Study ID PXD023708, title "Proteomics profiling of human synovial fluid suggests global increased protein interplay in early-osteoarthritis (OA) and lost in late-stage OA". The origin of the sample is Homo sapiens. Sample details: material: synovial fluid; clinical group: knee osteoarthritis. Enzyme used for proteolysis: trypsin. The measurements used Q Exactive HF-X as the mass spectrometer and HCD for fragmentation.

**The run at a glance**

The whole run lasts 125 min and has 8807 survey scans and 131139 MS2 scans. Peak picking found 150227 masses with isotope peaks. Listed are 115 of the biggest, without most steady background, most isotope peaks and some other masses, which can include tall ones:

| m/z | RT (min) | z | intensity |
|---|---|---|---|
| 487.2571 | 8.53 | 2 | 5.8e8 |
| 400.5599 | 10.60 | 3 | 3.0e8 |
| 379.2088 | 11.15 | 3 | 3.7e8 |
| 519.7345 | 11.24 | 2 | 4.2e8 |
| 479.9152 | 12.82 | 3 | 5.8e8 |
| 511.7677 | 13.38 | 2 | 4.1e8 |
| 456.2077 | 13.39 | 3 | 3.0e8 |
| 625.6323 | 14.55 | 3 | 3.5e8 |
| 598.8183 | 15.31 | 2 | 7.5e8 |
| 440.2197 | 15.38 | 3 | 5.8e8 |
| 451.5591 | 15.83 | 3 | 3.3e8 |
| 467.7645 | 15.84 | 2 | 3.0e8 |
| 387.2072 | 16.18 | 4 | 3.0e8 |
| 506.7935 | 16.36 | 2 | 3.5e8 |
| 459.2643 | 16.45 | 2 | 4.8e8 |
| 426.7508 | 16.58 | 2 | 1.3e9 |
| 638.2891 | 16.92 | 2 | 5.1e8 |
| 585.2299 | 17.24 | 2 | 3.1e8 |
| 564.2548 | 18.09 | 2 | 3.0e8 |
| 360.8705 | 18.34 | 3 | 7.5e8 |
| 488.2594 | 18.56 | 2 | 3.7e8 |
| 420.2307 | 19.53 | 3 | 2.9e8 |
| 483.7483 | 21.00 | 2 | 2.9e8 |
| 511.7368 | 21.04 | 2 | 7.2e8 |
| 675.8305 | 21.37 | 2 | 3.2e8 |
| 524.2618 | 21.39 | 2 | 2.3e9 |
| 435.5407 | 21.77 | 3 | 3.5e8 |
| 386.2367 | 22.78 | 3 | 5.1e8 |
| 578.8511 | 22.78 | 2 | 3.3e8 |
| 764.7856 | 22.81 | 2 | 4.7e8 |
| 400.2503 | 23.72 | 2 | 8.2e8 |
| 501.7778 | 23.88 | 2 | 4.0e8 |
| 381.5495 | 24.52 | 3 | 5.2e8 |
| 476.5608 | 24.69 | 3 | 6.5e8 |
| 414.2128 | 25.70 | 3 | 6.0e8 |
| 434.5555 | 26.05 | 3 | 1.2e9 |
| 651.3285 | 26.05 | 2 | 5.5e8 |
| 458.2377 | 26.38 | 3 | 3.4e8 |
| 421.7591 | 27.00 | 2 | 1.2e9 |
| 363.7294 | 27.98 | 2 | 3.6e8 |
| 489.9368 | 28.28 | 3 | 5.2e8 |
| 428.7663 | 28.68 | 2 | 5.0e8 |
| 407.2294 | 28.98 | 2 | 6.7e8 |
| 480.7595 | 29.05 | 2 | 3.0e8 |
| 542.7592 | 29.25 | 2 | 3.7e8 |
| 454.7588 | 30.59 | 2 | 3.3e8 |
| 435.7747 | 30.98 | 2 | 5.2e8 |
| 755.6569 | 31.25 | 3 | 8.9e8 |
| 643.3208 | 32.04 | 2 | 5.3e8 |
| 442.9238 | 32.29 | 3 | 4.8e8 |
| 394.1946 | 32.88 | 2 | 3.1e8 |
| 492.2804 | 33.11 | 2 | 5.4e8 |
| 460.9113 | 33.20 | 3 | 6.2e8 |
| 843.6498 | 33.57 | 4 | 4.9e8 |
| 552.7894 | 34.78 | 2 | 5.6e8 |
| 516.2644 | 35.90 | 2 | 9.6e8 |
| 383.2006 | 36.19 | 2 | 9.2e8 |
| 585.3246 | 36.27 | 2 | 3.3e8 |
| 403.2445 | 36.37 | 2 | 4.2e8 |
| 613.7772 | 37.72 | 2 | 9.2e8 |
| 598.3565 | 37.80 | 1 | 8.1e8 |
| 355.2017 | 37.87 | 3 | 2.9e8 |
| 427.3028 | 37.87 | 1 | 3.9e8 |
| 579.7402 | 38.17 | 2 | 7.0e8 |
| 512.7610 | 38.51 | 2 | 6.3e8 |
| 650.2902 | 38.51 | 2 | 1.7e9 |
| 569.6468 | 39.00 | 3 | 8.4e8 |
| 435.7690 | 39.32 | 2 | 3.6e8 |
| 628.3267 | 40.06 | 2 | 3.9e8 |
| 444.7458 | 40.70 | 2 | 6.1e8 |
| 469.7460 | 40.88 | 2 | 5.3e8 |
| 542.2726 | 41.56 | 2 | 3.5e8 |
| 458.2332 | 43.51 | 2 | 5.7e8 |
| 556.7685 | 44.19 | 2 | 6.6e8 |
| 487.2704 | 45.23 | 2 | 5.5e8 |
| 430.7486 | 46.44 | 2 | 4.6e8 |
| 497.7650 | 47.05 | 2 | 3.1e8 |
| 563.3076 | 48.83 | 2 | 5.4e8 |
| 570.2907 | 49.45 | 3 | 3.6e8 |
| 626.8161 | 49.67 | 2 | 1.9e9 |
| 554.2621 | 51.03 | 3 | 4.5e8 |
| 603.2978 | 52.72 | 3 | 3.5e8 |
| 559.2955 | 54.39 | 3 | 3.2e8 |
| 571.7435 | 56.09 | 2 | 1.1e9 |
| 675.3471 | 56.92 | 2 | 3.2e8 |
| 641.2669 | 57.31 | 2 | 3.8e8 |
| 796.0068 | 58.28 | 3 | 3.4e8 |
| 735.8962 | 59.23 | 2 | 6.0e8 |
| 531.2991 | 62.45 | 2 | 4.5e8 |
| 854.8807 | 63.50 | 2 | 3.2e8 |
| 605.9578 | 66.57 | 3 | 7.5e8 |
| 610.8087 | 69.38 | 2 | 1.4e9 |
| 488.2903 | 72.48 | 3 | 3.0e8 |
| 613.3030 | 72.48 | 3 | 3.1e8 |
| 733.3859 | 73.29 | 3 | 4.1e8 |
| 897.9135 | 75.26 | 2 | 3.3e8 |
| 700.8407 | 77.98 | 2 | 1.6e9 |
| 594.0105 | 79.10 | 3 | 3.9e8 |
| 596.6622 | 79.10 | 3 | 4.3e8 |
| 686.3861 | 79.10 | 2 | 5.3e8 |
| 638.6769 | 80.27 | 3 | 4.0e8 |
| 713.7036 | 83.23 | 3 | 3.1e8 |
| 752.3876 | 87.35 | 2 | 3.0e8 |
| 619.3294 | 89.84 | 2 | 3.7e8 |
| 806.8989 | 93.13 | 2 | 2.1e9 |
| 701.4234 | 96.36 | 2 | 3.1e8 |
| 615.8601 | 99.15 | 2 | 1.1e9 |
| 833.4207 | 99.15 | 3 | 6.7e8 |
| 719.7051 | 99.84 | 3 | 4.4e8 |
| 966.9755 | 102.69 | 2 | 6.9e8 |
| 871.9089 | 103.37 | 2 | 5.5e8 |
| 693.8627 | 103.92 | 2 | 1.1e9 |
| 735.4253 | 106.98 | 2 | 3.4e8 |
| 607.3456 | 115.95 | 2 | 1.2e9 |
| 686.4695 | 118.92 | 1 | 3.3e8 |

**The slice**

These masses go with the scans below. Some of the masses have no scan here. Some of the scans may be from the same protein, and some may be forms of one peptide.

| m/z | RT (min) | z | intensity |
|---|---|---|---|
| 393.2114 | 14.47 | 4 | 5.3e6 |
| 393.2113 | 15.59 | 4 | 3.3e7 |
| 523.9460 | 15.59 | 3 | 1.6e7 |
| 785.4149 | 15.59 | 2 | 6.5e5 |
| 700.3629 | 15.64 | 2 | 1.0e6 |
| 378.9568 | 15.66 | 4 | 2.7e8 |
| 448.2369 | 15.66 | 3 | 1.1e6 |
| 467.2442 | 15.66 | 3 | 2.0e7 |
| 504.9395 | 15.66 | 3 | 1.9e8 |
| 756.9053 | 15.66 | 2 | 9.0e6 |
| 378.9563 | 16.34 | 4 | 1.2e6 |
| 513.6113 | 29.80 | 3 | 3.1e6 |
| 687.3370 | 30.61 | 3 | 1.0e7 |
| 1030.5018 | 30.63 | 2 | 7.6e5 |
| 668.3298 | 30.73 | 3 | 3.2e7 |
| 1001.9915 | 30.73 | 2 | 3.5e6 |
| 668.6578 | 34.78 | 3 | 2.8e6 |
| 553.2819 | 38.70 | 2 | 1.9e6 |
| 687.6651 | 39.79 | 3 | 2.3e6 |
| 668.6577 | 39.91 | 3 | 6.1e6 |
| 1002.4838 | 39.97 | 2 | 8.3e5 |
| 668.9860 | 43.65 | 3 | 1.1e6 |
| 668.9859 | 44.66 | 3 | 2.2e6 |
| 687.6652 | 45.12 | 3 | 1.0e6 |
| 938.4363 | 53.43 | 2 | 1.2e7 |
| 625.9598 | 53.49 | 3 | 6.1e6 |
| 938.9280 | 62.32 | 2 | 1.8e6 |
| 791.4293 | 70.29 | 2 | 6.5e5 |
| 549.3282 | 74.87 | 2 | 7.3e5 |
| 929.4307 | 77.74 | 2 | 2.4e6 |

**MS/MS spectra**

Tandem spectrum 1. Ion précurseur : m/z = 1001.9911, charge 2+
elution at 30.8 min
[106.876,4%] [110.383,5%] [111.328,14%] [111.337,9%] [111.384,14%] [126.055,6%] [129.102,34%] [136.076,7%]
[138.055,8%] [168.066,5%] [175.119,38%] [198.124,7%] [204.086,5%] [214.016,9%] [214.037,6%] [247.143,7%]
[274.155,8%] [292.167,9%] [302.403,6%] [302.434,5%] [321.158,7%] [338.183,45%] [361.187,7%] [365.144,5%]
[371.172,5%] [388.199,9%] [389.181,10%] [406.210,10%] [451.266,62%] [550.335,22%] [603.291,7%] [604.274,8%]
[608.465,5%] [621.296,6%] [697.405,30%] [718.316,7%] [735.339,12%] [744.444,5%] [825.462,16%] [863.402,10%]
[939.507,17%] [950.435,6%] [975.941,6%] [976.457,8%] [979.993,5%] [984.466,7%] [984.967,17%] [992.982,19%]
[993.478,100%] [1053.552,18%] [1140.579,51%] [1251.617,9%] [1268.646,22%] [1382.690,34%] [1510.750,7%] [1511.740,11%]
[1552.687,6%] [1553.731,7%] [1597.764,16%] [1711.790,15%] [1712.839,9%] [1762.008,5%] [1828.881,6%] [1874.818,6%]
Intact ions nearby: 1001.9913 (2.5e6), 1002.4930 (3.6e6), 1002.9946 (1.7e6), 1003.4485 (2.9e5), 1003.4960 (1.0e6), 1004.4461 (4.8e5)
Rank 1: KYNSQNQSNNQFVLYR
Posterior probability: 99%
Protein: Kininogen-1 (KNG1, P01042)
Peaks accounted for:
- Imm-Y, 136.076
- y1+, 175.119
- int. FV, 247.143
- b2-H2O+, 274.155
- b2+, 292.167
- y2-NH3+, 321.158
- y2+, 338.183
- int. YNS, 365.144
- b3-H2O+, 388.199
- b3-NH3+, 389.181
- b3+, 406.210
- y3+, 451.266
- y4+, 550.335
- b5-H2O+, 603.291
- b5-NH3+, 604.274
- b5+, 621.296
- y5+, 697.405
- b6-NH3+, 718.316
- b6+, 735.339
- y6+, 825.462
- b7+, 863.402
- y7+, 939.507
- b8+, 950.435
- precursor-H2O++, 992.982
- precursor-NH3++, 993.478
- y8+, 1053.552
- y9+, 1140.579
- y10-NH3+, 1251.617
- y10+, 1268.646
- y11+, 1382.690
- y12+, 1510.750
- y13+, 1597.764
- b15+, 1828.881

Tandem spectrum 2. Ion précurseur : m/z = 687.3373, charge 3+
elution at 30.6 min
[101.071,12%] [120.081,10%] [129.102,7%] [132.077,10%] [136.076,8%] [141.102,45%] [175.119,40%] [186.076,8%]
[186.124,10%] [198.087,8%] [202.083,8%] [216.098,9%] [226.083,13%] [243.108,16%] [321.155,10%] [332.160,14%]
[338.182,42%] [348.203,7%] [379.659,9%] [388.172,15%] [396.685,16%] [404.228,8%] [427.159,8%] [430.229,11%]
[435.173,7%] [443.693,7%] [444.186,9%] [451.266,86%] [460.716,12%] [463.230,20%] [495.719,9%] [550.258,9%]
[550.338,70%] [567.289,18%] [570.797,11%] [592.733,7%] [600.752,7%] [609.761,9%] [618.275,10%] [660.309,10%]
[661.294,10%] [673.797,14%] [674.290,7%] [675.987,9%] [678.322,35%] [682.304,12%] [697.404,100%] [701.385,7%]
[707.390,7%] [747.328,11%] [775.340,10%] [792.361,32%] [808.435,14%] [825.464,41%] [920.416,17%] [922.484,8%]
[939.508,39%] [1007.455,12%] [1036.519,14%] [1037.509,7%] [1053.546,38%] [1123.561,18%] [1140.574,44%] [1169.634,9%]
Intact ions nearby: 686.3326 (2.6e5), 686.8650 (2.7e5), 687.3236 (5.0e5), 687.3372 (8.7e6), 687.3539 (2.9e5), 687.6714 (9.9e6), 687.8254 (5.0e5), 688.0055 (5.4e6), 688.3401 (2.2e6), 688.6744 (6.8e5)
Compared with scan 1, the neutral mass is about 57.02 Da heavier. Recurring here: that scan's y2+, y3+, y4+, y5+, y6+, y7+, y8+ and y9+. Shifted by that mass: scan 1's b3+ to 463.230, b5+ to 678.322, b6+ to 792.361, b7+ to 920.416, b8+ to 1007.455.
Rank 1: (cam)-KYNSQNQSNNQFVLYR
Posterior probability: 70%
Close rivals: K(cam)YNSQNQSNNQFVLYR (20%)
Protein: Kininogen-1 (KNG1, P01042)
Peaks accounted for, taking the likeliest candidate:
- Imm-Q, 101.071
- Imm-F, 120.081
- Imm-Y, 136.076
- y1+, 175.119
- b1+, 186.124
- int. SQ-H2O, 198.087
- int. NS, 202.083
- int. SQ, 216.098
- int. QN, 243.108
- y2-NH3+, 321.155
- b2-NH3+, 332.160
- y2+, 338.182
- b6-NH3++, 388.172
- b6++, 396.685
- int. NSQN, 444.186
- y3+, 451.266
- b7++, 460.716
- b3+, 463.230
- b8-NH3++, 495.719
- b4+, 550.258
- y4+, 550.338
- y9++, 570.797
- b10-NH3++, 609.761
- b10++, 618.275
- b5-H2O+, 660.309
- b5-NH3+, 661.294
- b11-NH3++, 673.797
- b5+, 678.322
- b11++, 682.304
- y5+, 697.404
- b12-NH3++, 747.328
- b6-NH3+, 775.340
- b6+, 792.361
- y6-NH3+, 808.435
- y6+, 825.464
- b7+, 920.416
- y7-NH3+, 922.484
- y7+, 939.508
- b8+, 1007.455
- y8-NH3+, 1036.519
- y8+, 1053.546
- y9-NH3+, 1123.561
- y9+, 1140.574

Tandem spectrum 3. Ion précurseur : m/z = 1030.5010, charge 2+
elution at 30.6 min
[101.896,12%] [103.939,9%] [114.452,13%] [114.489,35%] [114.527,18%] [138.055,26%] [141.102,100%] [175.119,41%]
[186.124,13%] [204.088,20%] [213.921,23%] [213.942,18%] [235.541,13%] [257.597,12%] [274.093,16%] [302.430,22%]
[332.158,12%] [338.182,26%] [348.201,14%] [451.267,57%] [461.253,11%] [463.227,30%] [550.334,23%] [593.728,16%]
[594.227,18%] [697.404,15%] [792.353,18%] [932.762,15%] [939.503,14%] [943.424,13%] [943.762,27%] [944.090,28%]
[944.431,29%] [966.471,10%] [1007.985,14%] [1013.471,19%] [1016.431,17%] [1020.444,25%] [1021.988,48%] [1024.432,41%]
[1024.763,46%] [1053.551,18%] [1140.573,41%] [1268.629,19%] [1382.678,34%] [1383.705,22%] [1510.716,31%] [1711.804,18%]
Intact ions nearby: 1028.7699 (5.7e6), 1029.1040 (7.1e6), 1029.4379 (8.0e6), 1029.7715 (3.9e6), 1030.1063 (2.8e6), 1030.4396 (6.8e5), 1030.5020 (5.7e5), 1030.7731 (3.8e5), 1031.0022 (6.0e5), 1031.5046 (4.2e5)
Rank 1: (cam)-KYNSQNQSNNQFVLYR
Posterior probability: 45%
Close rivals: K(cam)YNSQNQSNNQFVLYR (30%)
Protein: Kininogen-1 (KNG1, P01042), if the peptide is right
Peaks accounted for, taking the likeliest candidate:
- y1+, 175.119
- b1+, 186.124
- b2-NH3+, 332.158
- y2+, 338.182
- y3+, 451.267
- b3+, 463.227
- y4+, 550.334
- y5+, 697.404
- b6+, 792.353
- y7+, 939.503
- precursor-NH3++, 1021.988
- y8+, 1053.551
- y9+, 1140.573
- y10+, 1268.629
- y11+, 1382.678
- y12+, 1510.716
- y14+, 1711.804

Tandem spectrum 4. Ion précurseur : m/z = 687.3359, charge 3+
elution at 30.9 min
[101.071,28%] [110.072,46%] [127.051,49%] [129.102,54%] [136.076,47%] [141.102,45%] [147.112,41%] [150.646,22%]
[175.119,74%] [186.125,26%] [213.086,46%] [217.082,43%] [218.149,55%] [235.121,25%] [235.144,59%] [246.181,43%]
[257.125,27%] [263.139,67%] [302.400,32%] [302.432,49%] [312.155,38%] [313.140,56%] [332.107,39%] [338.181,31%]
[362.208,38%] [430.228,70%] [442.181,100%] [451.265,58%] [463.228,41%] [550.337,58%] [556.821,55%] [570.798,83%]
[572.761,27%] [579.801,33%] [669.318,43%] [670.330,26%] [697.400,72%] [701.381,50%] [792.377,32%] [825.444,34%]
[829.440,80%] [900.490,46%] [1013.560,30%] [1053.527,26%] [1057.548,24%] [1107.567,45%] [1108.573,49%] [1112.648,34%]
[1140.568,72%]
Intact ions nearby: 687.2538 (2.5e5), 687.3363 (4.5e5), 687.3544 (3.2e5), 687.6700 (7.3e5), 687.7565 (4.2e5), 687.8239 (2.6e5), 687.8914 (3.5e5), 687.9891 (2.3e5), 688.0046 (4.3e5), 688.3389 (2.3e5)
Against scan 1, this peptide measures about 57.02 Da heavier. Shared peaks include that scan's y1+, y2+, y3+, y4+, y5+ and y9+. Shifted by that mass: scan 1's b3+ to 463.228.
Rank 1: K(cam)YNSQNQSNNQFVLYR
Posterior probability: 65%
Close rivals: (cam)-KYNSQNQSNNQFVLYR (20%)
Protein: Kininogen-1 (KNG1, P01042)
Peaks accounted for, taking the likeliest candidate:
- Imm-Q, 101.071
- Imm-Y, 136.076
- y1+, 175.119
- y2+, 338.181
- y3+, 451.265
- b3+, 463.228
- y4+, 550.337
- y9++, 570.798
- y5+, 697.400
- b6+, 792.377
- y8+, 1053.527
- y9+, 1140.568

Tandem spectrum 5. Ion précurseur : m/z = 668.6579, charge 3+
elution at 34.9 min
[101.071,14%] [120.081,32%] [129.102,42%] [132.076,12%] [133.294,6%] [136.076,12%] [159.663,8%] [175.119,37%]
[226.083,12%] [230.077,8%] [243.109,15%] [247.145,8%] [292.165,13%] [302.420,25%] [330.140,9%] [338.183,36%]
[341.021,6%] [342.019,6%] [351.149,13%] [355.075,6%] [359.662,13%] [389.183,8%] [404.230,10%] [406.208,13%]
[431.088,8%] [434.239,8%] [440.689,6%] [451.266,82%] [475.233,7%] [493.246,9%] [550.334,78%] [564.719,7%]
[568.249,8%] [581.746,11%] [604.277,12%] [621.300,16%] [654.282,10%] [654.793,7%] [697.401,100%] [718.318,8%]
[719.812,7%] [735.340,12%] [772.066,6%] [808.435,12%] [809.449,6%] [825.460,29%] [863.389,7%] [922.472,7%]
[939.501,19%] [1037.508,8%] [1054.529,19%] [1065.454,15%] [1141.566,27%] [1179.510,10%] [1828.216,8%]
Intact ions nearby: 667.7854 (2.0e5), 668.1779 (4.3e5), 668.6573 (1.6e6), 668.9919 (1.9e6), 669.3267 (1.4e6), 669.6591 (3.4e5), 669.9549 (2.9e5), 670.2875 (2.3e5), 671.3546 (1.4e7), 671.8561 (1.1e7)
Compared with scan 1, this peptide measures about 0.98 Da heavier. Recurring here: that scan's b7+, y1+, y2+, y3+, y4+, y5+, y6+ and y7+. Moved by the same mass: scan 1's y8+ to 1054.529, y9+ to 1141.566.
Rank 1: KYNSQNQSN(deam)NQFVLYR
Posterior probability: 99%
Protein: Kininogen-1 (KNG1, P01042)
Peaks accounted for:
- Imm-Q, 101.071
- Imm-F, 120.081
- Imm-Y, 136.076
- y1+, 175.119
- int. N(deam)N, 230.077
- int. QN, 243.109
- int. FV, 247.145
- b2+, 292.165
- int. NSQ, 330.140
- y2+, 338.183
- b6-NH3++, 359.662
- b3-NH3+, 389.183
- b3+, 406.208
- y3-NH3+, 434.239
- y3+, 451.266
- b4-H2O+, 475.233
- b4+, 493.246
- y4+, 550.334
- b10-NH3++, 581.746
- b5-NH3+, 604.277
- b5+, 621.300
- b11++, 654.282
- y5+, 697.401
- b6-NH3+, 718.318
- b6+, 735.340
- y6-NH3+, 808.435
- y6+, 825.460
- b7+, 863.389
- y7-NH3+, 922.472
- y7+, 939.501
- y8-NH3+, 1037.508
- y8+, 1054.529
- b9+, 1065.454
- y9+, 1141.566
- b10+, 1179.510

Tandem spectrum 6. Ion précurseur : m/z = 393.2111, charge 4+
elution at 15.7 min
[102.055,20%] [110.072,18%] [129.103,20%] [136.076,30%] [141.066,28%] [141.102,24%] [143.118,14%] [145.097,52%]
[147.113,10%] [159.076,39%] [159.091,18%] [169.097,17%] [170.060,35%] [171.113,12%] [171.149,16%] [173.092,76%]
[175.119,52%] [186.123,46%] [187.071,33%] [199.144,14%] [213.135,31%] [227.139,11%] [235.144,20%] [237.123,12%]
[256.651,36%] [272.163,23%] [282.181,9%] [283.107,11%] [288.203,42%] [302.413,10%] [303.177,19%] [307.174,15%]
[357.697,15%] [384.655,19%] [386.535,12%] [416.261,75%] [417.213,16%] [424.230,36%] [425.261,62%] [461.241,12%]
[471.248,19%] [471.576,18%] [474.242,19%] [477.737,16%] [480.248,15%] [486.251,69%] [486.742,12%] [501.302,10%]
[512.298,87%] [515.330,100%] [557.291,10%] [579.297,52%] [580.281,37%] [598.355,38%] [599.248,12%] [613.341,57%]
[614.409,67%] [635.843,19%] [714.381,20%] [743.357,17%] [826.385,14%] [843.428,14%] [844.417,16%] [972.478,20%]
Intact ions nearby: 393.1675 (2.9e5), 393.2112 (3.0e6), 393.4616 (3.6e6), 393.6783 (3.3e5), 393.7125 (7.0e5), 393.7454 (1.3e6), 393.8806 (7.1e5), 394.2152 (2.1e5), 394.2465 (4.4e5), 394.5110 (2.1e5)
Rank 1: IGEIK(cam)EETTSHLR
Posterior probability: 85%
Protein: a variant or close relative of Kininogen-1 (KNG1, P01042)
Peaks accounted for:
- Imm-E, 102.055
- Imm-H, 110.072
- a2+, 143.118
- int. GE-CO, 159.076
- b2+, 171.113
- y1+, 175.119
- int. GE, 187.071
- y3++, 213.135
- y4++, 256.651
- a3+, 272.163
- y2+, 288.203
- y5++, 307.174
- y6++, 357.697
- y9+++, 386.535
- y10+++, 424.230
- y3+, 425.261
- y8-H2O++, 477.737
- y12+++, 486.251
- y8++, 486.742
- y4+, 512.298
- int. EIK(cam)E, 557.291
- y9++, 579.297
- b5+, 598.355
- y5+, 613.341
- y10++, 635.843
- y6+, 714.381
- y7+, 843.428
- y8+, 972.478

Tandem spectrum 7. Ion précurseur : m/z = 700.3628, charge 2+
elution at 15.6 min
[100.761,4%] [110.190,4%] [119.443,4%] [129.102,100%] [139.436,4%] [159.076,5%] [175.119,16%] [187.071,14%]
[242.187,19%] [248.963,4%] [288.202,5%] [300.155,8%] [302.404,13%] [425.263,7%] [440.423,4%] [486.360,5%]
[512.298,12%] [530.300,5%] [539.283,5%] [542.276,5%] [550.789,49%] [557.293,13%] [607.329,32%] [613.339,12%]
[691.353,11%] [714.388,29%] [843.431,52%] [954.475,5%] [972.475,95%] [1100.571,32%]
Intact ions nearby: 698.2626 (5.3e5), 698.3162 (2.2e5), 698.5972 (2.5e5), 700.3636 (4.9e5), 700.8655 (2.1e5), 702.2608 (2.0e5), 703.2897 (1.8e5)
Relative to scan 6, the neutral mass is about 170.10 Da lighter. Recurring here: that scan's y1+, y2+, y3+, y4+, y5+, y6+, y7+ and y8+. Shifted by that mass, divided by the ion's charge: scan 6's y10++ to 550.789 (y9++ here).
Rank 1: GEIKEETTSHLR
Posterior probability: 99%
Protein: a variant or close relative of Kininogen-1 (KNG1, P01042)
Peaks accounted for:
- a2+, 159.076
- y1+, 175.119
- b2+, 187.071
- int. IK, 242.187
- y2+, 288.202
- b3+, 300.155
- y3+, 425.263
- y4+, 512.298
- b5-H2O+, 539.283
- y9-NH3++, 542.276
- y9++, 550.789
- b5+, 557.293
- y10++, 607.329
- y5+, 613.339
- precursor-H2O++, 691.353
- y6+, 714.388
- y7+, 843.431
- y8+, 972.475
- y9+, 1100.571

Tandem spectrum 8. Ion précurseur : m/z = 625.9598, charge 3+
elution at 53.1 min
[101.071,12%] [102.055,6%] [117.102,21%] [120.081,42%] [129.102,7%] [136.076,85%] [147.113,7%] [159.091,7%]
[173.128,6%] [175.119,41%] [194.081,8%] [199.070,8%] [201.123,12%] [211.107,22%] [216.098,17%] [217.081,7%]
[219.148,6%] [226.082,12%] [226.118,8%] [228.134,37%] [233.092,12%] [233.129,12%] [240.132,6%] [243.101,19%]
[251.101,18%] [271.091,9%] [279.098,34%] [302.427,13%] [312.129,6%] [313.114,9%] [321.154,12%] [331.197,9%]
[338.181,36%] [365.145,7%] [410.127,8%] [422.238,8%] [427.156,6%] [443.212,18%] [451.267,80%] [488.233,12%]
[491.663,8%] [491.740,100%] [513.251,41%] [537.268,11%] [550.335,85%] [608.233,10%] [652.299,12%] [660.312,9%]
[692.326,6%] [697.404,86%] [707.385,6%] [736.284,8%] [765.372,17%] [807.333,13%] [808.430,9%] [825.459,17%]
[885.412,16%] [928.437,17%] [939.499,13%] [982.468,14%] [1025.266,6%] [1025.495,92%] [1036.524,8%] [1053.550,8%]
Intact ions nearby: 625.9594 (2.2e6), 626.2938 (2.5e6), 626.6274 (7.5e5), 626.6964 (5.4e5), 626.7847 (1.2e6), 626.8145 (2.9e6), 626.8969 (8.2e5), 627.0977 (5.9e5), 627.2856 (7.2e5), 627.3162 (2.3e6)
Relative to scan 5, the neutral mass is about 128.09 Da lighter. Recurring here: that scan's y1+, y2+, y3+, y4+, y5+, y6+ and y7+.
Rank 1: YN(deam)SQNQSNNQFVLYR
Posterior probability: 85%
Close rivals: YNSQN(deam)QSNNQFVLYR (10%)
Protein: Kininogen-1 (KNG1, P01042)
Peaks accounted for, taking the likeliest candidate:
- Imm-Q, 101.071
- Imm-F, 120.081
- Imm-Y, 136.076
- y1+, 175.119
- int. SQ, 216.098
- a2+, 251.101
- b2+, 279.098
- y2-NH3+, 321.154
- y2+, 338.181
- y3+, 451.267
- y4+, 550.335
- b5+, 608.233
- y5+, 697.404
- b6+, 736.284
- y6-NH3+, 808.430
- y6+, 825.459
- y7+, 939.499
- y8-NH3+, 1036.524
- y8+, 1053.550

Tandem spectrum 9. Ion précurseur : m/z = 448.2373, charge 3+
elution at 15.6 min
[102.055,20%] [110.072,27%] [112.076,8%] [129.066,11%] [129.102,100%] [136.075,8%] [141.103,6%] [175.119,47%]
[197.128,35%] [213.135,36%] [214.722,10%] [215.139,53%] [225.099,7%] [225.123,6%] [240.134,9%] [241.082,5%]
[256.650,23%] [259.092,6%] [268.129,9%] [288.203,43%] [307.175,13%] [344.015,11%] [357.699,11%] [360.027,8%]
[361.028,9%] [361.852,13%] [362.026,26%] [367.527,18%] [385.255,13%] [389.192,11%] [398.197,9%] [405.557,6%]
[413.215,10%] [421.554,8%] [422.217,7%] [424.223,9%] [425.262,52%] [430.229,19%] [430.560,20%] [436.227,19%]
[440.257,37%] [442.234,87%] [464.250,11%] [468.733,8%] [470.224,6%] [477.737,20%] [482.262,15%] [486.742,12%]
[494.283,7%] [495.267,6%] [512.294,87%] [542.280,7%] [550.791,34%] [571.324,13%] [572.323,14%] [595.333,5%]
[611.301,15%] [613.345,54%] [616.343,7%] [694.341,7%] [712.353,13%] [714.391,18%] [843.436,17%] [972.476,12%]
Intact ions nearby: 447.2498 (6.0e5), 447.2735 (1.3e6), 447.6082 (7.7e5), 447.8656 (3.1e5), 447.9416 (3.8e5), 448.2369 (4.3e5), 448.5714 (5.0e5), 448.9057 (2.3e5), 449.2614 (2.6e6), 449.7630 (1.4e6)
Relative to scan 7, this peptide measures about 57.02 Da lighter. The two peak together, so the shorter may have broken off the longer in the ion source. Shared peaks include that scan's y2+, y3+, y4+, y5+, y6+, y7+, y8+ and y9++.
Rank 1: EIKEETTSHLR
Posterior probability: 99%
Protein: a variant or close relative of Kininogen-1 (KNG1, P01042)
Peaks accounted for:
- a1+, 102.055
- Imm-H, 110.072
- y1+, 175.119
- y3++, 213.135
- a2+, 215.139
- int. SH, 225.099
- b2-H2O+, 225.123
- int. EE-H2O, 241.082
- y4++, 256.650
- int. EE, 259.092
- y2+, 288.203
- y5++, 307.175
- y6++, 357.699
- y9+++, 367.527
- y7-H2O++, 413.215
- y7++, 422.217
- y3+, 425.262
- precursor-H2O+++, 442.234
- y8-H2O++, 477.737
- b4-H2O+, 482.262
- y8++, 486.742
- y4-H2O+, 494.283
- y4-NH3+, 495.267
- y4+, 512.294
- y9-NH3++, 542.280
- y9++, 550.791
- y5-H2O+, 595.333
- b5-H2O+, 611.301
- y5+, 613.345
- b6-H2O+, 712.353
- y6+, 714.391
- y7+, 843.436
- y8+, 972.476

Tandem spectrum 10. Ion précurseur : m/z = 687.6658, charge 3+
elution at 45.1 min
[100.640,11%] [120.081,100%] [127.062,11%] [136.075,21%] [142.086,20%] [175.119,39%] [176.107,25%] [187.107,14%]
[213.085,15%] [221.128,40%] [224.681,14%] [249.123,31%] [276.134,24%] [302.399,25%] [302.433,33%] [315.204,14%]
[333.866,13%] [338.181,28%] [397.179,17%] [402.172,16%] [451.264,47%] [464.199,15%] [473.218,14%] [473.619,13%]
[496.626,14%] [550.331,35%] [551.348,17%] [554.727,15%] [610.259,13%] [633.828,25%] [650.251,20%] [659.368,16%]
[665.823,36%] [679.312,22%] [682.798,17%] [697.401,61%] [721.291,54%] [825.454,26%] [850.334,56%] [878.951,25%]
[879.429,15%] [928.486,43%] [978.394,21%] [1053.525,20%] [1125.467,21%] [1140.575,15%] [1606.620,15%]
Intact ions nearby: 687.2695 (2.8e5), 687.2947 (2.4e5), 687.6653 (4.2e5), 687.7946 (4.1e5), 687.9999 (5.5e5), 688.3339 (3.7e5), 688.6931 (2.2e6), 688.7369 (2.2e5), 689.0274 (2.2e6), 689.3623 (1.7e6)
Compared with scan 1, the neutral mass is about 58.01 Da heavier. Shared peaks include scan 1's y1+, y2+, y3+, y4+, y5+, y6+ and y9+. Moved by the same mass: that scan's b5+ to 679.312.
Rank 1: K(cm)YNSQNQSNNQFVLYR
Posterior probability: 75%
Protein: Kininogen-1 (KNG1, P01042), if the peptide is right
Peaks accounted for:
- Imm-F, 120.081
- Imm-Y, 136.075
- y1+, 175.119
- y2+, 338.181
- b6++, 397.179
- y3+, 451.264
- y4+, 550.331
- b10-NH3++, 610.259
- b5+, 679.312
- b11++, 682.798
- y5+, 697.401
- y6+, 825.454
- y9+, 1140.575

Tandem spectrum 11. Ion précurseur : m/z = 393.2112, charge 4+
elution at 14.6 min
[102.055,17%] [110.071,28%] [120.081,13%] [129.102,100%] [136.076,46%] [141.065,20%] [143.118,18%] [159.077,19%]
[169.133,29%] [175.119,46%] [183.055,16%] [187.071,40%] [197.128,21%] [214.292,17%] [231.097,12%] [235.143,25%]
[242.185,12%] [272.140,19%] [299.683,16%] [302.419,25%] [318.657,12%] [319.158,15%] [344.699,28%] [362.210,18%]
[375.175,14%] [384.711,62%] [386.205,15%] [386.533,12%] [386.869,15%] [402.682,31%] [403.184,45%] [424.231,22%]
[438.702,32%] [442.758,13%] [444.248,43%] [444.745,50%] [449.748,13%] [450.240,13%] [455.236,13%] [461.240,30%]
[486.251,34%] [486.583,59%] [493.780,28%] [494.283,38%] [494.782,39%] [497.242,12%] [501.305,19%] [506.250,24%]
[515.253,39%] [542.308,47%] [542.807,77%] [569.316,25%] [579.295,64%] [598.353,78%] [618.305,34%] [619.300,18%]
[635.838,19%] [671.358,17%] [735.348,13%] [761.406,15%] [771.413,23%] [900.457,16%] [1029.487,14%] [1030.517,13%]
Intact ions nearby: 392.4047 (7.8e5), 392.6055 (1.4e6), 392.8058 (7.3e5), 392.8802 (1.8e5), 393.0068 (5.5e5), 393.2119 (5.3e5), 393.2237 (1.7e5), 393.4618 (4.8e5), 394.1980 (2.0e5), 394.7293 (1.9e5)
Same precursor as scan 6. A modification may sit on another residue here, which would move the fragments between the two sites. Recurring here: scan 6's y1+, y9++, y9+++, y10++, y10+++ and y12+++.
Rank 1: IGEIKEETTSH(cam)LR
Posterior probability: 70%
Protein: a variant or close relative of Kininogen-1 (KNG1, P01042), if the peptide is right
Peaks accounted for:
- Imm-E, 102.055
- Imm-H, 110.071
- a2+, 143.118
- y1+, 175.119
- y6++, 386.205
- y9+++, 386.533
- y9+++ 13C, 386.869
- y10+++, 424.231
- y12+++, 486.251
- y12+++ 13C, 486.583
- y8-H2O++, 506.250
- y8++, 515.253
- y4+, 569.316
- y9++, 579.295
- y10++, 635.838
- y6+, 771.413
- b8+, 900.457
- y8+, 1029.487

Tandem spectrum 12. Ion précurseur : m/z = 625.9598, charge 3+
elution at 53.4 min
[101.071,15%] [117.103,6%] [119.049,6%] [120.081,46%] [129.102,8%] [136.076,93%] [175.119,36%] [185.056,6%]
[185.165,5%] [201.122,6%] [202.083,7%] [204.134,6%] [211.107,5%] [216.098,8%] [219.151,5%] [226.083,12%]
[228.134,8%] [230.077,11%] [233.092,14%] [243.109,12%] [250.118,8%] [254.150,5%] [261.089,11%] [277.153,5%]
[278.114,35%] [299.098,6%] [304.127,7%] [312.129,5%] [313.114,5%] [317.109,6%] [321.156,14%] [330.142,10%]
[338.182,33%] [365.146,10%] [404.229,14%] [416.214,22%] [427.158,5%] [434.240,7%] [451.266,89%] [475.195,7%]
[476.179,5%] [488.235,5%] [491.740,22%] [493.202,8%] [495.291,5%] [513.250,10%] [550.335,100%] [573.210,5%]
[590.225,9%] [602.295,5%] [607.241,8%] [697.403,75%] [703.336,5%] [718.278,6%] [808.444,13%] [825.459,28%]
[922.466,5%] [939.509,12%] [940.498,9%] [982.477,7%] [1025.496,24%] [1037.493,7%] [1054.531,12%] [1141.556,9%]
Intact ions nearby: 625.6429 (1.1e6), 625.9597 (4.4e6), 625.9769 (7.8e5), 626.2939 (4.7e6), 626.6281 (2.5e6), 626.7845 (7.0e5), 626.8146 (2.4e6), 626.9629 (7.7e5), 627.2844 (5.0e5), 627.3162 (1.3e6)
Same precursor as scan 8 and at about the same time. A modification may sit on another residue here, which would move the fragments between the two sites. Recurring here: scan 8's y1+, y2+, y3+, y4+, y5+, y6+ and y7+.
Rank 1: YNSQNQSN(deam)NQFVLYR
Posterior probability: 65%
Close rivals: YNSQNQSNN(deam)QFVLYR (25%)
Protein: Kininogen-1 (KNG1, P01042)
Peaks accounted for, taking the likeliest candidate:
- Imm-Q, 101.071
- Imm-F, 120.081
- Imm-Y, 136.076
- y1+, 175.119
- int. NS, 202.083
- int. SQ, 216.098
- int. N(deam)N, 230.077
- int. QN, 243.109
- a2+, 250.118
- b2-NH3+, 261.089
- int. LY, 277.153
- b2+, 278.114
- int. SN(deam)N-H2O, 299.098
- int. NSQ-H2O, 312.129
- int. SN(deam)N, 317.109
- y2-NH3+, 321.156
- int. NSQ, 330.142
- y2+, 338.182
- b3+, 365.146
- y3-NH3+, 434.240
- y3+, 451.266
- b4-H2O+, 475.195
- b4-NH3+, 476.179
- b4+, 493.202
- y4+, 550.335
- b5-NH3+, 590.225
- b5+, 607.241
- y5+, 697.403
- b6-NH3+, 718.278
- y6+, 825.459
- y7+, 939.509
- y8+, 1054.531
- y9+, 1141.556

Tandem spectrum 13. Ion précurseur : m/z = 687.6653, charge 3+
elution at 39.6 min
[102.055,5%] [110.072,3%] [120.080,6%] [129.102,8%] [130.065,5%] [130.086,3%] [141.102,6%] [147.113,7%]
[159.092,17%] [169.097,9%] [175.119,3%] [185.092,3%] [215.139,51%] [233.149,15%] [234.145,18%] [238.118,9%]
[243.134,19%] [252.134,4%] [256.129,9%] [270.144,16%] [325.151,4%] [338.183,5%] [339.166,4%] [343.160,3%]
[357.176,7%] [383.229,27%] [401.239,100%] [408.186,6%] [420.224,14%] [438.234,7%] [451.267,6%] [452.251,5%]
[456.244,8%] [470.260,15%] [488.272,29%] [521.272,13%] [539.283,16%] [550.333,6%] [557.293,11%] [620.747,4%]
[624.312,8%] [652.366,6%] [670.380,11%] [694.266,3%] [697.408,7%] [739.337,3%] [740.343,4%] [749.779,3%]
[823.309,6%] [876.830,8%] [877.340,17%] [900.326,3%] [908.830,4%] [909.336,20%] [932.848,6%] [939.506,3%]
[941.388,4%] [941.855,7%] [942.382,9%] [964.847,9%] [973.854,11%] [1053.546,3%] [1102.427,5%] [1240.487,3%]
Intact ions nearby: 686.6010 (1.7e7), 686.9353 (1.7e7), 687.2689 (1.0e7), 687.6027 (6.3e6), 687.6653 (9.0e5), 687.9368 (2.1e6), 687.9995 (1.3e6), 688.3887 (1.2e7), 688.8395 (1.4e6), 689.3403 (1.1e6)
Rank 1: unknown

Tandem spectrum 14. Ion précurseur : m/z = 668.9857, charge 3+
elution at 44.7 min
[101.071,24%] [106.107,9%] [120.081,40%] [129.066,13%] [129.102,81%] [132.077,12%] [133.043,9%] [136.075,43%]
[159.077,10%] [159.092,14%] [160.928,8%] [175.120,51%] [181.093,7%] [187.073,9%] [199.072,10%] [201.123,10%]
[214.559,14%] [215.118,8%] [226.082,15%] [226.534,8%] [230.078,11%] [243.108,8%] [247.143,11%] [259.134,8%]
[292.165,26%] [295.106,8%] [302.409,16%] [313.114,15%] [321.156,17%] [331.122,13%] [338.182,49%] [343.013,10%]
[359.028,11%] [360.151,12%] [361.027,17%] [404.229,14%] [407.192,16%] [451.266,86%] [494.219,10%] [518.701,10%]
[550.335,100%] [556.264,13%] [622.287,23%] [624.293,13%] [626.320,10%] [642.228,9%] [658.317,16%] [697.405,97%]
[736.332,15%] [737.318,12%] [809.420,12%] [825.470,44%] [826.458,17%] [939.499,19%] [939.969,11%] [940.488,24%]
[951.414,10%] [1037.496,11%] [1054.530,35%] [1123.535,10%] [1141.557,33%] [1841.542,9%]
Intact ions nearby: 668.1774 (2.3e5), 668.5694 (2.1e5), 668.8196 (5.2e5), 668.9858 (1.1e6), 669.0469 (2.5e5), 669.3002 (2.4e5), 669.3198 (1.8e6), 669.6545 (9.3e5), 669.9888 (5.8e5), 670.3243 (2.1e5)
Relative to scan 5, this peptide measures about 0.98 Da heavier. The peaks in common include that scan's y1+, y2+, y3+, y4+, y5+, y6+, y8+ and y9+. Moved by the same mass: scan 5's b3+ to 407.192, b4+ to 494.219, b5+ to 622.287, b6+ to 736.332, y7+ to 940.488.
Rank 1: KYN(deam)SQNQSNN(deam)QFVLYR
Posterior probability: 55%
Close rivals: KYN(deam)SQNQSNNQ(deam)FVLYR (25%); KYN(deam)SQNQSN(deam)NQFVLYR (15%)
Protein: Kininogen-1 (KNG1, P01042)
Peaks accounted for, taking the likeliest candidate:
- Imm-Q, 101.071
- Imm-F, 120.081
- Imm-Y, 136.075
- y1+, 175.120
- int. NN(deam), 230.078
- int. QN, 243.108
- int. FV, 247.143
- b2+, 292.165
- int. N(deam)SQ-H2O, 313.114
- y2-NH3+, 321.156
- int. N(deam)SQ, 331.122
- y2+, 338.182
- b6-NH3++, 360.151
- b3+, 407.192
- y3+, 451.266
- b4+, 494.219
- y4+, 550.335
- b5+, 622.287
- y5+, 697.405
- b6+, 736.332
- y6+, 825.470
- y7+, 940.488
- b8+, 951.414
- y8-NH3+, 1037.496
- y8+, 1054.530
- y9-H2O+, 1123.535
- y9+, 1141.557

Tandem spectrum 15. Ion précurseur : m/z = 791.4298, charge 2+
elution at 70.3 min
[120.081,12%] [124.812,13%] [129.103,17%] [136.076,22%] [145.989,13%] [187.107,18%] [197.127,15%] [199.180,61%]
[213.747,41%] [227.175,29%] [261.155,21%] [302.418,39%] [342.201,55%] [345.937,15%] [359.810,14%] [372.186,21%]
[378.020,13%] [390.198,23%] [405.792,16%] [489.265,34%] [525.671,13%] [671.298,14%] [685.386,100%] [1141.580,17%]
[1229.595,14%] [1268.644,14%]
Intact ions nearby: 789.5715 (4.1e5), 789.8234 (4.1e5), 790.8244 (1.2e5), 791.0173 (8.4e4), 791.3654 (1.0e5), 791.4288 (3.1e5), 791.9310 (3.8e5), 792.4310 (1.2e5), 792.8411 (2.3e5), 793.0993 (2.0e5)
Rank 1: ILDVNDNIPVVENK
Posterior probability: 99%
Protein: Desmoglein-2 (DSG2, Q14126)
Peaks accounted for:
- y1-H2O+, 129.103
- int. PV, 197.127
- a2+, 199.180
- b2+, 227.175
- y2+, 261.155
- b3+, 342.201
- y3-H2O+, 372.186
- y3+, 390.198
- y4+, 489.265
- y6+, 685.386
- y10+, 1141.580

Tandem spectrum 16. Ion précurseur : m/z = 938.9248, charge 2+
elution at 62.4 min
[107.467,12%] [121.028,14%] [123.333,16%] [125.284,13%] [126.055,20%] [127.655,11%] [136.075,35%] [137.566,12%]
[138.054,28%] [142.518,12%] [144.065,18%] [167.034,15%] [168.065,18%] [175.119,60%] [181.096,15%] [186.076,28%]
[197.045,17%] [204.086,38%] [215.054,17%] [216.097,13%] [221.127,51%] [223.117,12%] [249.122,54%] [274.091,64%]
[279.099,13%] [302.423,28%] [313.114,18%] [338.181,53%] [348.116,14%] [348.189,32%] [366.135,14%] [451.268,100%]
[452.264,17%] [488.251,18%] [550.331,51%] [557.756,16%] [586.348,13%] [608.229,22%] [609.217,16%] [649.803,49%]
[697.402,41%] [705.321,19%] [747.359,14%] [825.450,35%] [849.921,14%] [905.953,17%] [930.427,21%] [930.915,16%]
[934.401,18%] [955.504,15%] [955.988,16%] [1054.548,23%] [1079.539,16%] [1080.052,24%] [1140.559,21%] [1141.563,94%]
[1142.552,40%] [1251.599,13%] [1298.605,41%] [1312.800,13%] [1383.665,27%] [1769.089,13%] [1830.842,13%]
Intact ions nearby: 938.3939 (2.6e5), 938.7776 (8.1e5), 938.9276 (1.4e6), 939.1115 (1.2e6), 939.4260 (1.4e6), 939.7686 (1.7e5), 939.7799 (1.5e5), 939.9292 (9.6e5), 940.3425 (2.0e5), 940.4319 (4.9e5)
Compared with scan 8, the neutral mass is about 0.98 Da heavier. Recurring here: scan 8's b2+, b5+, y1+, y2+, y3+, y4+, y5+ and y6+. Shifted by that mass: that scan's y8+ to 1054.548.
Rank 1: YN(deam)SQNQSNN(deam)QFVLYR
Posterior probability: 85%
Close rivals: YN(deam)SQNQSN(deam)NQFVLYR (10%)
Protein: Kininogen-1 (KNG1, P01042)
Peaks accounted for, taking the likeliest candidate:
- Imm-Y, 136.075
- y1+, 175.119
- b2+, 279.099
- y2+, 338.181
- b3-H2O+, 348.116
- b3+, 366.135
- y3+, 451.268
- y4+, 550.331
- b5+, 608.229
- y5+, 697.402
- y12-H2O++, 747.359
- y6+, 825.450
- precursor-NH3++, 930.427
- y8+, 1054.548
- y9+, 1141.563
- y10-H2O+, 1251.599
- y11+, 1383.665

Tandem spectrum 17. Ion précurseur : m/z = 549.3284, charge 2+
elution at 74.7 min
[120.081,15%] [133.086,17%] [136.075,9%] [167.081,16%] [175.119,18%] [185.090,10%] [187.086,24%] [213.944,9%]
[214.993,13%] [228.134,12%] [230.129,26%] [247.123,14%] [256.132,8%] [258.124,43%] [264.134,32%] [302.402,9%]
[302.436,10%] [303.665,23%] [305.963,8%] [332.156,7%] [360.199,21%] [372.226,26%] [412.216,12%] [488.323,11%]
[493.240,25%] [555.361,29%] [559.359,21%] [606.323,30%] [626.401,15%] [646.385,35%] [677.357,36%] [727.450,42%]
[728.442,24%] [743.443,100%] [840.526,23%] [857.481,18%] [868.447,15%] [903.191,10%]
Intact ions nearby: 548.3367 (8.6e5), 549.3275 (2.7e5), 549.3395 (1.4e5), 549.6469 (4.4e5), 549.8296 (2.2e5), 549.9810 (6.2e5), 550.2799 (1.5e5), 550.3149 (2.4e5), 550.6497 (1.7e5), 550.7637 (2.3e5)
Rank 1: AWITAPVALR
Posterior probability: 90%
Protein: Desmoglein-2 (DSG2, Q14126)
Peaks accounted for:
- y1+, 175.119
- a2+, 230.129
- b2+, 258.124
- y5+, 555.361
- y6+, 626.401
- y7+, 727.450
- y8+, 840.526

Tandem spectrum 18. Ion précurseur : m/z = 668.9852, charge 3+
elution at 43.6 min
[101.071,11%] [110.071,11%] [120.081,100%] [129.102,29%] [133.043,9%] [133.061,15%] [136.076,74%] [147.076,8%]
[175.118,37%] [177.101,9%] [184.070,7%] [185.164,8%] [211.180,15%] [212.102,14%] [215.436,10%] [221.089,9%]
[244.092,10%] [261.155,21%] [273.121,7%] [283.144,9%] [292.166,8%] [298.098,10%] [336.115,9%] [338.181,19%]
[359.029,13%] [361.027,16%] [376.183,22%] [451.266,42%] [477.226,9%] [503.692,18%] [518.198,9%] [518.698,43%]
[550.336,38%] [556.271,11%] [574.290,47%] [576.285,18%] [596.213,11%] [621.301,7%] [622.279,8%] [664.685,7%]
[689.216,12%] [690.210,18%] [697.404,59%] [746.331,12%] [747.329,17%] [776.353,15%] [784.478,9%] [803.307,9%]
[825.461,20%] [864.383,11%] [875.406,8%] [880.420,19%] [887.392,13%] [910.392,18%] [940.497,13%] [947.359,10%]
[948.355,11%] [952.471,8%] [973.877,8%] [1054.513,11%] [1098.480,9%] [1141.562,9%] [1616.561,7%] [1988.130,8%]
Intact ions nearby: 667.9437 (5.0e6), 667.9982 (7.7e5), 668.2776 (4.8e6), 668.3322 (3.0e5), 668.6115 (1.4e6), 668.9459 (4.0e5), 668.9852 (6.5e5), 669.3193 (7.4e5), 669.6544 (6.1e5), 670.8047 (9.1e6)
Rank 1: KYNSQN(deam)QSNN(deam)QFVLYR
Posterior probability: 40%
Close rivals: KYN(deam)SQNQSNN(deam)QFVLYR (35%); KYNSQNQ(deam)SNN(deam)QFVLYR (10%); KYNSQ(deam)NQSNN(deam)QFVLYR (5%)
Protein: Kininogen-1 (KNG1, P01042)
Peaks accounted for, taking the likeliest candidate:
- Imm-Q, 101.071
- Imm-F, 120.081
- Imm-Y, 136.076
- y1+, 175.118
- int. QN(deam), 244.092
- b2+, 292.166
- y2+, 338.181
- y3+, 451.266
- y4+, 550.336
- b5+, 621.301
- y5+, 697.404
- y6+, 825.461
- b7+, 864.383
- y7+, 940.497
- y9+, 1141.562

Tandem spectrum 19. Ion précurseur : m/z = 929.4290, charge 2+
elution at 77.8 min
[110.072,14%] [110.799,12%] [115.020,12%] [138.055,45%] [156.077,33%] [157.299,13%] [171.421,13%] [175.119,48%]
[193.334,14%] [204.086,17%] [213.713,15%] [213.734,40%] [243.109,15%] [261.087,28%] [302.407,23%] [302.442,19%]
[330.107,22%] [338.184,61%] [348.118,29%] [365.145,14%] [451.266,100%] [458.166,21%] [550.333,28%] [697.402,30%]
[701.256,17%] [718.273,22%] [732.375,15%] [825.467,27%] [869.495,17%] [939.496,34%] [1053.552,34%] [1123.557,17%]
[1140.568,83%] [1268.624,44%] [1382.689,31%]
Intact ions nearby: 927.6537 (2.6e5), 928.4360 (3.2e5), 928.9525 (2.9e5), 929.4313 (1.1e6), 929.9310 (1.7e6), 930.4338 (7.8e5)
Compared with scan 8, the neutral mass is about 18.01 Da lighter. Recurring here: that scan's y1+, y2+, y3+, y4+, y5+, y6+, y7+ and y8+. Shifted by that mass: scan 8's b2+ to 261.087, b6+ to 718.273.
Rank 1: YN(-nh3)SQNQSNNQFVLYR
Posterior probability: 70%
Protein: Kininogen-1 (KNG1, P01042), if the peptide is right
Peaks accounted for:
- y1+, 175.119
- int. QN, 243.109
- b2+, 261.087
- b3-H2O+, 330.107
- y2+, 338.184
- b3+, 348.118
- y3+, 451.266
- b4-H2O+, 458.166
- y4+, 550.333
- y5+, 697.402
- b6-NH3+, 701.256
- b6+, 718.273
- y6+, 825.467
- y7+, 939.496
- y8+, 1053.552
- y9-NH3+, 1123.557
- y9+, 1140.568
- y10+, 1268.624
- y11+, 1382.689

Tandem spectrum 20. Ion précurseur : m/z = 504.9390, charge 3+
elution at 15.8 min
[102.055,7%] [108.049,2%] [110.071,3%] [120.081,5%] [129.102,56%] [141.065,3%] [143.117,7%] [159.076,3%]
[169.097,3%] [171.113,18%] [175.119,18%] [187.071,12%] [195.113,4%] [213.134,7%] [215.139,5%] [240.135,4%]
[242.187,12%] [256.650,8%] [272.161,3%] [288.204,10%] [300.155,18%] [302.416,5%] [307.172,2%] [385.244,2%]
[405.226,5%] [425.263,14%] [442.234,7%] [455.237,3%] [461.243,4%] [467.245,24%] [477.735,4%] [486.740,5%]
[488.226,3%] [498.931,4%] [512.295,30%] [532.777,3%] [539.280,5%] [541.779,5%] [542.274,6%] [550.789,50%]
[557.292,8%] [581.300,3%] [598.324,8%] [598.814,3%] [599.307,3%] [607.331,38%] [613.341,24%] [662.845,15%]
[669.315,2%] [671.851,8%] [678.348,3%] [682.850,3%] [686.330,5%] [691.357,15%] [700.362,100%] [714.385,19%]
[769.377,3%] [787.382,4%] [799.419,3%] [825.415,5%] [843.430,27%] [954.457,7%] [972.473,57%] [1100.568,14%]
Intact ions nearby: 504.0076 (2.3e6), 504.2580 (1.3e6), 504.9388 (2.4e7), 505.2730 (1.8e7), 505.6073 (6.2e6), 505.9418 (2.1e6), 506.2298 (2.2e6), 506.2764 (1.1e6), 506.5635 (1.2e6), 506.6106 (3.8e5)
Against scan 6, this peptide measures about 57.02 Da lighter. Shared peaks include that scan's y4+, y4++, y5+, y5++, y6+, y7+, y8+ and y8++. Moved by the same mass, divided by the ion's charge: that scan's y9++ to 550.789, y10++ to 607.331, y10+++ to 405.226, y12+++ to 467.245.
Rank 1: IGEIKEETTSHLR
Posterior probability: 99%
Protein: a variant or close relative of Kininogen-1 (KNG1, P01042)
Peaks accounted for:
- Imm-E, 102.055
- Imm-H, 110.071
- a2+, 143.117
- int. GE-CO, 159.076
- b2+, 171.113
- y1+, 175.119
- int. GE, 187.071
- y3++, 213.134
- int. IK, 242.187
- y4++, 256.650
- a3+, 272.161
- y2+, 288.204
- b3+, 300.155
- y5++, 307.172
- y10+++, 405.226
- y3+, 425.263
- y12+++, 467.245
- y8-H2O++, 477.735
- y8++, 486.740
- precursor-H2O+++, 498.931
- y4+, 512.295
- y9-H2O++, 541.779
- y9-NH3++, 542.274
- y9++, 550.789
- y10-H2O++, 598.324
- y10-NH3++, 598.814
- y10++, 607.331
- y5+, 613.341
- y11-H2O++, 662.845
- y11++, 671.851
- y12-H2O++, 691.357
- y12++, 700.362
- y6+, 714.385
- b7+, 799.419
- y7-H2O+, 825.415
- y7+, 843.430
- y8-H2O+, 954.457
- y8+, 972.473
- y9+, 1100.568

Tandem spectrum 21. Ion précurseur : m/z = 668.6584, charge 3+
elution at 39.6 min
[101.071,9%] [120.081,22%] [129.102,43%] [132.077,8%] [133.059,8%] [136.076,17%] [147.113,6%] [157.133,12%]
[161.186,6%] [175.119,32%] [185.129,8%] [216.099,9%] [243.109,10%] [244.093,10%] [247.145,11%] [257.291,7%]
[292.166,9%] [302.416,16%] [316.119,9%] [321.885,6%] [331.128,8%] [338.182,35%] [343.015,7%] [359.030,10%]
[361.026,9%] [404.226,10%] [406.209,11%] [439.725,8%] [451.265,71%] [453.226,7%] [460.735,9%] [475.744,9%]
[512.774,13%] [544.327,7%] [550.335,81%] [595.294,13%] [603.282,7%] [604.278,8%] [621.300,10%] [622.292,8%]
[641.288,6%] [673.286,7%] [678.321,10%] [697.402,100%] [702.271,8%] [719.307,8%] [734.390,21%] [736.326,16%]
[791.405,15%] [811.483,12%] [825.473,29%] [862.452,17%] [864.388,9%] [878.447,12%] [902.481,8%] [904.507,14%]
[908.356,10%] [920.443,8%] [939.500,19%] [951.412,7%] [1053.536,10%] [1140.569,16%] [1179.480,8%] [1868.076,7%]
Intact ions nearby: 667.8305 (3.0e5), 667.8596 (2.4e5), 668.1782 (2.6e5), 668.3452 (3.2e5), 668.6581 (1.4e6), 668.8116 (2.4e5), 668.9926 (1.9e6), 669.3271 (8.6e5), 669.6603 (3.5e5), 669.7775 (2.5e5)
The same precursor as scan 5, but 5 min later. A modification may sit on another residue here, which would move the fragments between the two sites. The peaks in common include scan 5's b5+, y1+, y2+, y3+, y4+, y5+, y6+ and y7+.
Rank 1: KYNSQN(deam)QSNNQFVLYR
Posterior probability: 90%
Protein: Kininogen-1 (KNG1, P01042)
Peaks accounted for:
- Imm-Q, 101.071
- Imm-F, 120.081
- Imm-Y, 136.076
- y1+, 175.119
- int. SQ, 216.099
- int. NQ, 243.109
- int. QN(deam), 244.093
- int. FV, 247.145
- b2+, 292.166
- y2+, 338.182
- b3+, 406.209
- y3+, 451.265
- y4+, 550.335
- b5-H2O+, 603.282
- b5-NH3+, 604.278
- b5+, 621.300
- y5+, 697.402
- b6-NH3+, 719.307
- b6+, 736.326
- y6+, 825.473
- b7+, 864.388
- y7+, 939.500
- b8+, 951.412
- y8+, 1053.536
- y9+, 1140.569
- b10+, 1179.480

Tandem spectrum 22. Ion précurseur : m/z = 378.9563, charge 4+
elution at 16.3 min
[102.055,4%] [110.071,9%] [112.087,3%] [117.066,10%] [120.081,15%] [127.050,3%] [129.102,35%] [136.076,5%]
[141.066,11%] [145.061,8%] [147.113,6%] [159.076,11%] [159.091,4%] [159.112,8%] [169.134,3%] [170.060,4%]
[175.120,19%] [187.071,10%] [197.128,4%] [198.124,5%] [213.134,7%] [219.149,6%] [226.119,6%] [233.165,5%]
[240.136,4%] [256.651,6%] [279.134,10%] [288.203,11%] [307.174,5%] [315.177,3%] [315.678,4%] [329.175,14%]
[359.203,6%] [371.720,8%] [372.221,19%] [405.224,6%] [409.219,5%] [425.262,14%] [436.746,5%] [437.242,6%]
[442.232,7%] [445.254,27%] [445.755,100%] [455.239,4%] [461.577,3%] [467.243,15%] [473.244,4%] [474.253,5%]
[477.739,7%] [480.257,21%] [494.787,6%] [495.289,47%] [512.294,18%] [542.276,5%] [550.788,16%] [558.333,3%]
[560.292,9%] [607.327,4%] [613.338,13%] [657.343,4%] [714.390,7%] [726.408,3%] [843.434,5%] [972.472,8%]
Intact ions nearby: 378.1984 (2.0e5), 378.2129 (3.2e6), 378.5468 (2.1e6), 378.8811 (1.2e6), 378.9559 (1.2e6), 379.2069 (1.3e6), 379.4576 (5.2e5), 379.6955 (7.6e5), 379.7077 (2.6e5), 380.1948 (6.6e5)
Same neutral mass as scan 20, in a different charge state. Recurring here: scan 20's y5++, y6+, y7+, y8+, y9++, y10++, y10+++ and y12+++.
Rank 1: IGEIKEETTSHLR
Posterior probability: 99%
Protein: a variant or close relative of Kininogen-1 (KNG1, P01042)
Peaks accounted for:
- Imm-E, 102.055
- Imm-H, 110.071
- Imm-R-NH3, 112.087
- y1+, 175.120
- y3++, 213.134
- y4++, 256.651
- y2+, 288.203
- y5++, 307.174
- y10+++, 405.224
- y3+, 425.262
- y12+++, 467.243
- y8-H2O++, 477.739
- y4+, 512.294
- y9-NH3++, 542.276
- y9++, 550.788
- y10++, 607.327
- y5+, 613.338
- y6+, 714.390
- y7+, 843.434
- y8+, 972.472

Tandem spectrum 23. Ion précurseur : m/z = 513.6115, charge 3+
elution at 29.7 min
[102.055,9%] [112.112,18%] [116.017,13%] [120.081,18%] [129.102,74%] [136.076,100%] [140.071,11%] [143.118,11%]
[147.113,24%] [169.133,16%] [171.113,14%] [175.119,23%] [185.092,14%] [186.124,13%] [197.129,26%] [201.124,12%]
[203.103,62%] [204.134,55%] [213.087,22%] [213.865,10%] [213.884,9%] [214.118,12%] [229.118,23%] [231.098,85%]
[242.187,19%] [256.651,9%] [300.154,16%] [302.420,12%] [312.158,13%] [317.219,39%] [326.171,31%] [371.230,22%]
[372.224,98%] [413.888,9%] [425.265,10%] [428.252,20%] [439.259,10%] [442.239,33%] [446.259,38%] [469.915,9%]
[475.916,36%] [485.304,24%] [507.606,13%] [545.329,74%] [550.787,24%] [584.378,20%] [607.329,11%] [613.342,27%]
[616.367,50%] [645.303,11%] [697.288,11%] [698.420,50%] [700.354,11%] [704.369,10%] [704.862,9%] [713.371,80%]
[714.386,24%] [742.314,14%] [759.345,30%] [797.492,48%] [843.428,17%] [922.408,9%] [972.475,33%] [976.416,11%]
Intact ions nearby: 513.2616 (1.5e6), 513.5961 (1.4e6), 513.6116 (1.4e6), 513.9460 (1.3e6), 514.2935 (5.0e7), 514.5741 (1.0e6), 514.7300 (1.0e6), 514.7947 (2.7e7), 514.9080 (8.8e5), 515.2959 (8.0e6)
Rank 1: (+26)-IGEIKEETTSHLR
Posterior probability: 40%
Protein: a variant or close relative of Kininogen-1 (KNG1, P01042), if the peptide is right
Peaks accounted for:
- Imm-E, 102.055
- a1+, 112.112
- a2+, 169.133
- y1+, 175.119
- b2+, 197.129
- y4++, 256.651
- b3+, 326.171
- y3+, 425.265
- b4+, 439.259
- precursor-H2O+++, 507.606
- y9++, 550.787
- y10++, 607.329
- y5+, 613.342
- y12++, 700.354
- y6+, 714.386
- y7+, 843.428
- y8+, 972.475

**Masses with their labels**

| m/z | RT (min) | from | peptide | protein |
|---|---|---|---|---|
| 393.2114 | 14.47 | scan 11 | IGEIKEETTSH(cam)LR (uncertain) | a variant or close relative of KNG1, if the peptide is right |
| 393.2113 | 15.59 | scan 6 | IGEIK(cam)EETTSHLR | a variant or close relative of KNG1 |
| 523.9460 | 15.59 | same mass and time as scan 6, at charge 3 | IGEIK(cam)EETTSHLR | a variant or close relative of KNG1 |
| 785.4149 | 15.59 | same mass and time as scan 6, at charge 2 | IGEIK(cam)EETTSHLR | a variant or close relative of KNG1 |
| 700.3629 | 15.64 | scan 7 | GEIKEETTSHLR | a variant or close relative of KNG1 |
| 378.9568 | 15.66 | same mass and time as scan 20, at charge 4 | IGEIKEETTSHLR | a variant or close relative of KNG1 |
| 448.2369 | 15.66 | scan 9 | EIKEETTSHLR | a variant or close relative of KNG1 |
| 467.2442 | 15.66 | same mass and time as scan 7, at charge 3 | GEIKEETTSHLR | a variant or close relative of KNG1 |
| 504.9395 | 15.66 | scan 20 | IGEIKEETTSHLR | a variant or close relative of KNG1 |
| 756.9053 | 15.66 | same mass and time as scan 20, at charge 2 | IGEIKEETTSHLR | a variant or close relative of KNG1 |
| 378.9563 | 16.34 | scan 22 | IGEIKEETTSHLR | a variant or close relative of KNG1 |
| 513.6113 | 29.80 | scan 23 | (+26)-IGEIKEETTSHLR (only a guess) | a variant or close relative of KNG1, if the peptide is right |
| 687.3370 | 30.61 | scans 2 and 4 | (cam)-KYNSQNQSNNQFVLYR (site uncertain) | KNG1 |
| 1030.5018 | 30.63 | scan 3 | (cam)-KYNSQNQSNNQFVLYR (only a guess) | KNG1, if the peptide is right |
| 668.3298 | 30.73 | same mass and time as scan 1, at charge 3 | KYNSQNQSNNQFVLYR | KNG1 |
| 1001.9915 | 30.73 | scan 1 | KYNSQNQSNNQFVLYR | KNG1 |
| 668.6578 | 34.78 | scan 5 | KYNSQNQSN(deam)NQFVLYR | KNG1 |
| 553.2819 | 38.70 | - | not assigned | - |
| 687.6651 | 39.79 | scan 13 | not assigned | - |
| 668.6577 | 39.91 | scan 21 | KYNSQN(deam)QSNNQFVLYR | KNG1 |
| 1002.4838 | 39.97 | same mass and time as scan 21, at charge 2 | KYNSQN(deam)QSNNQFVLYR | KNG1 |
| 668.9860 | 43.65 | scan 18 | KYNSQN(deam)QSNN(deam)QFVLYR (site uncertain) | KNG1 |
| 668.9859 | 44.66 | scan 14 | KYN(deam)SQNQSNN(deam)QFVLYR (site uncertain) | KNG1 |
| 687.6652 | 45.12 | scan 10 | K(cm)YNSQNQSNNQFVLYR (uncertain) | KNG1, if the peptide is right |
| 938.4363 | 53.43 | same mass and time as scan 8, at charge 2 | YN(deam)SQNQSNNQFVLYR (site uncertain) | KNG1 |
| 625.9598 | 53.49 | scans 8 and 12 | YN(deam)SQNQSNNQFVLYR (site uncertain) | KNG1 |
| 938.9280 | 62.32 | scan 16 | YN(deam)SQNQSNN(deam)QFVLYR (site uncertain) | KNG1 |
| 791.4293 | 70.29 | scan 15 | ILDVNDNIPVVENK | DSG2 |
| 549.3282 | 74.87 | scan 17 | AWITAPVALR | DSG2 |
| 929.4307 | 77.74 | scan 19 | YN(-nh3)SQNQSNNQFVLYR (uncertain) | KNG1, if the peptide is right |

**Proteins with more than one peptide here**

- Scans 1, 2, 4, 5, 6, 7, 8, 9, 12, 14, 16, 18, 20, 21 and 22: 5 peptides of Kininogen-1 (KNG1, P01042) or of its close relatives. Scans 3, 10, 11, 19 and 23 may belong here too.
- Scans 15 and 17: 2 peptides of Desmoglein-2 (DSG2, Q14126). These scans cover residues 50-59 and 262-275 of its 1118 residues.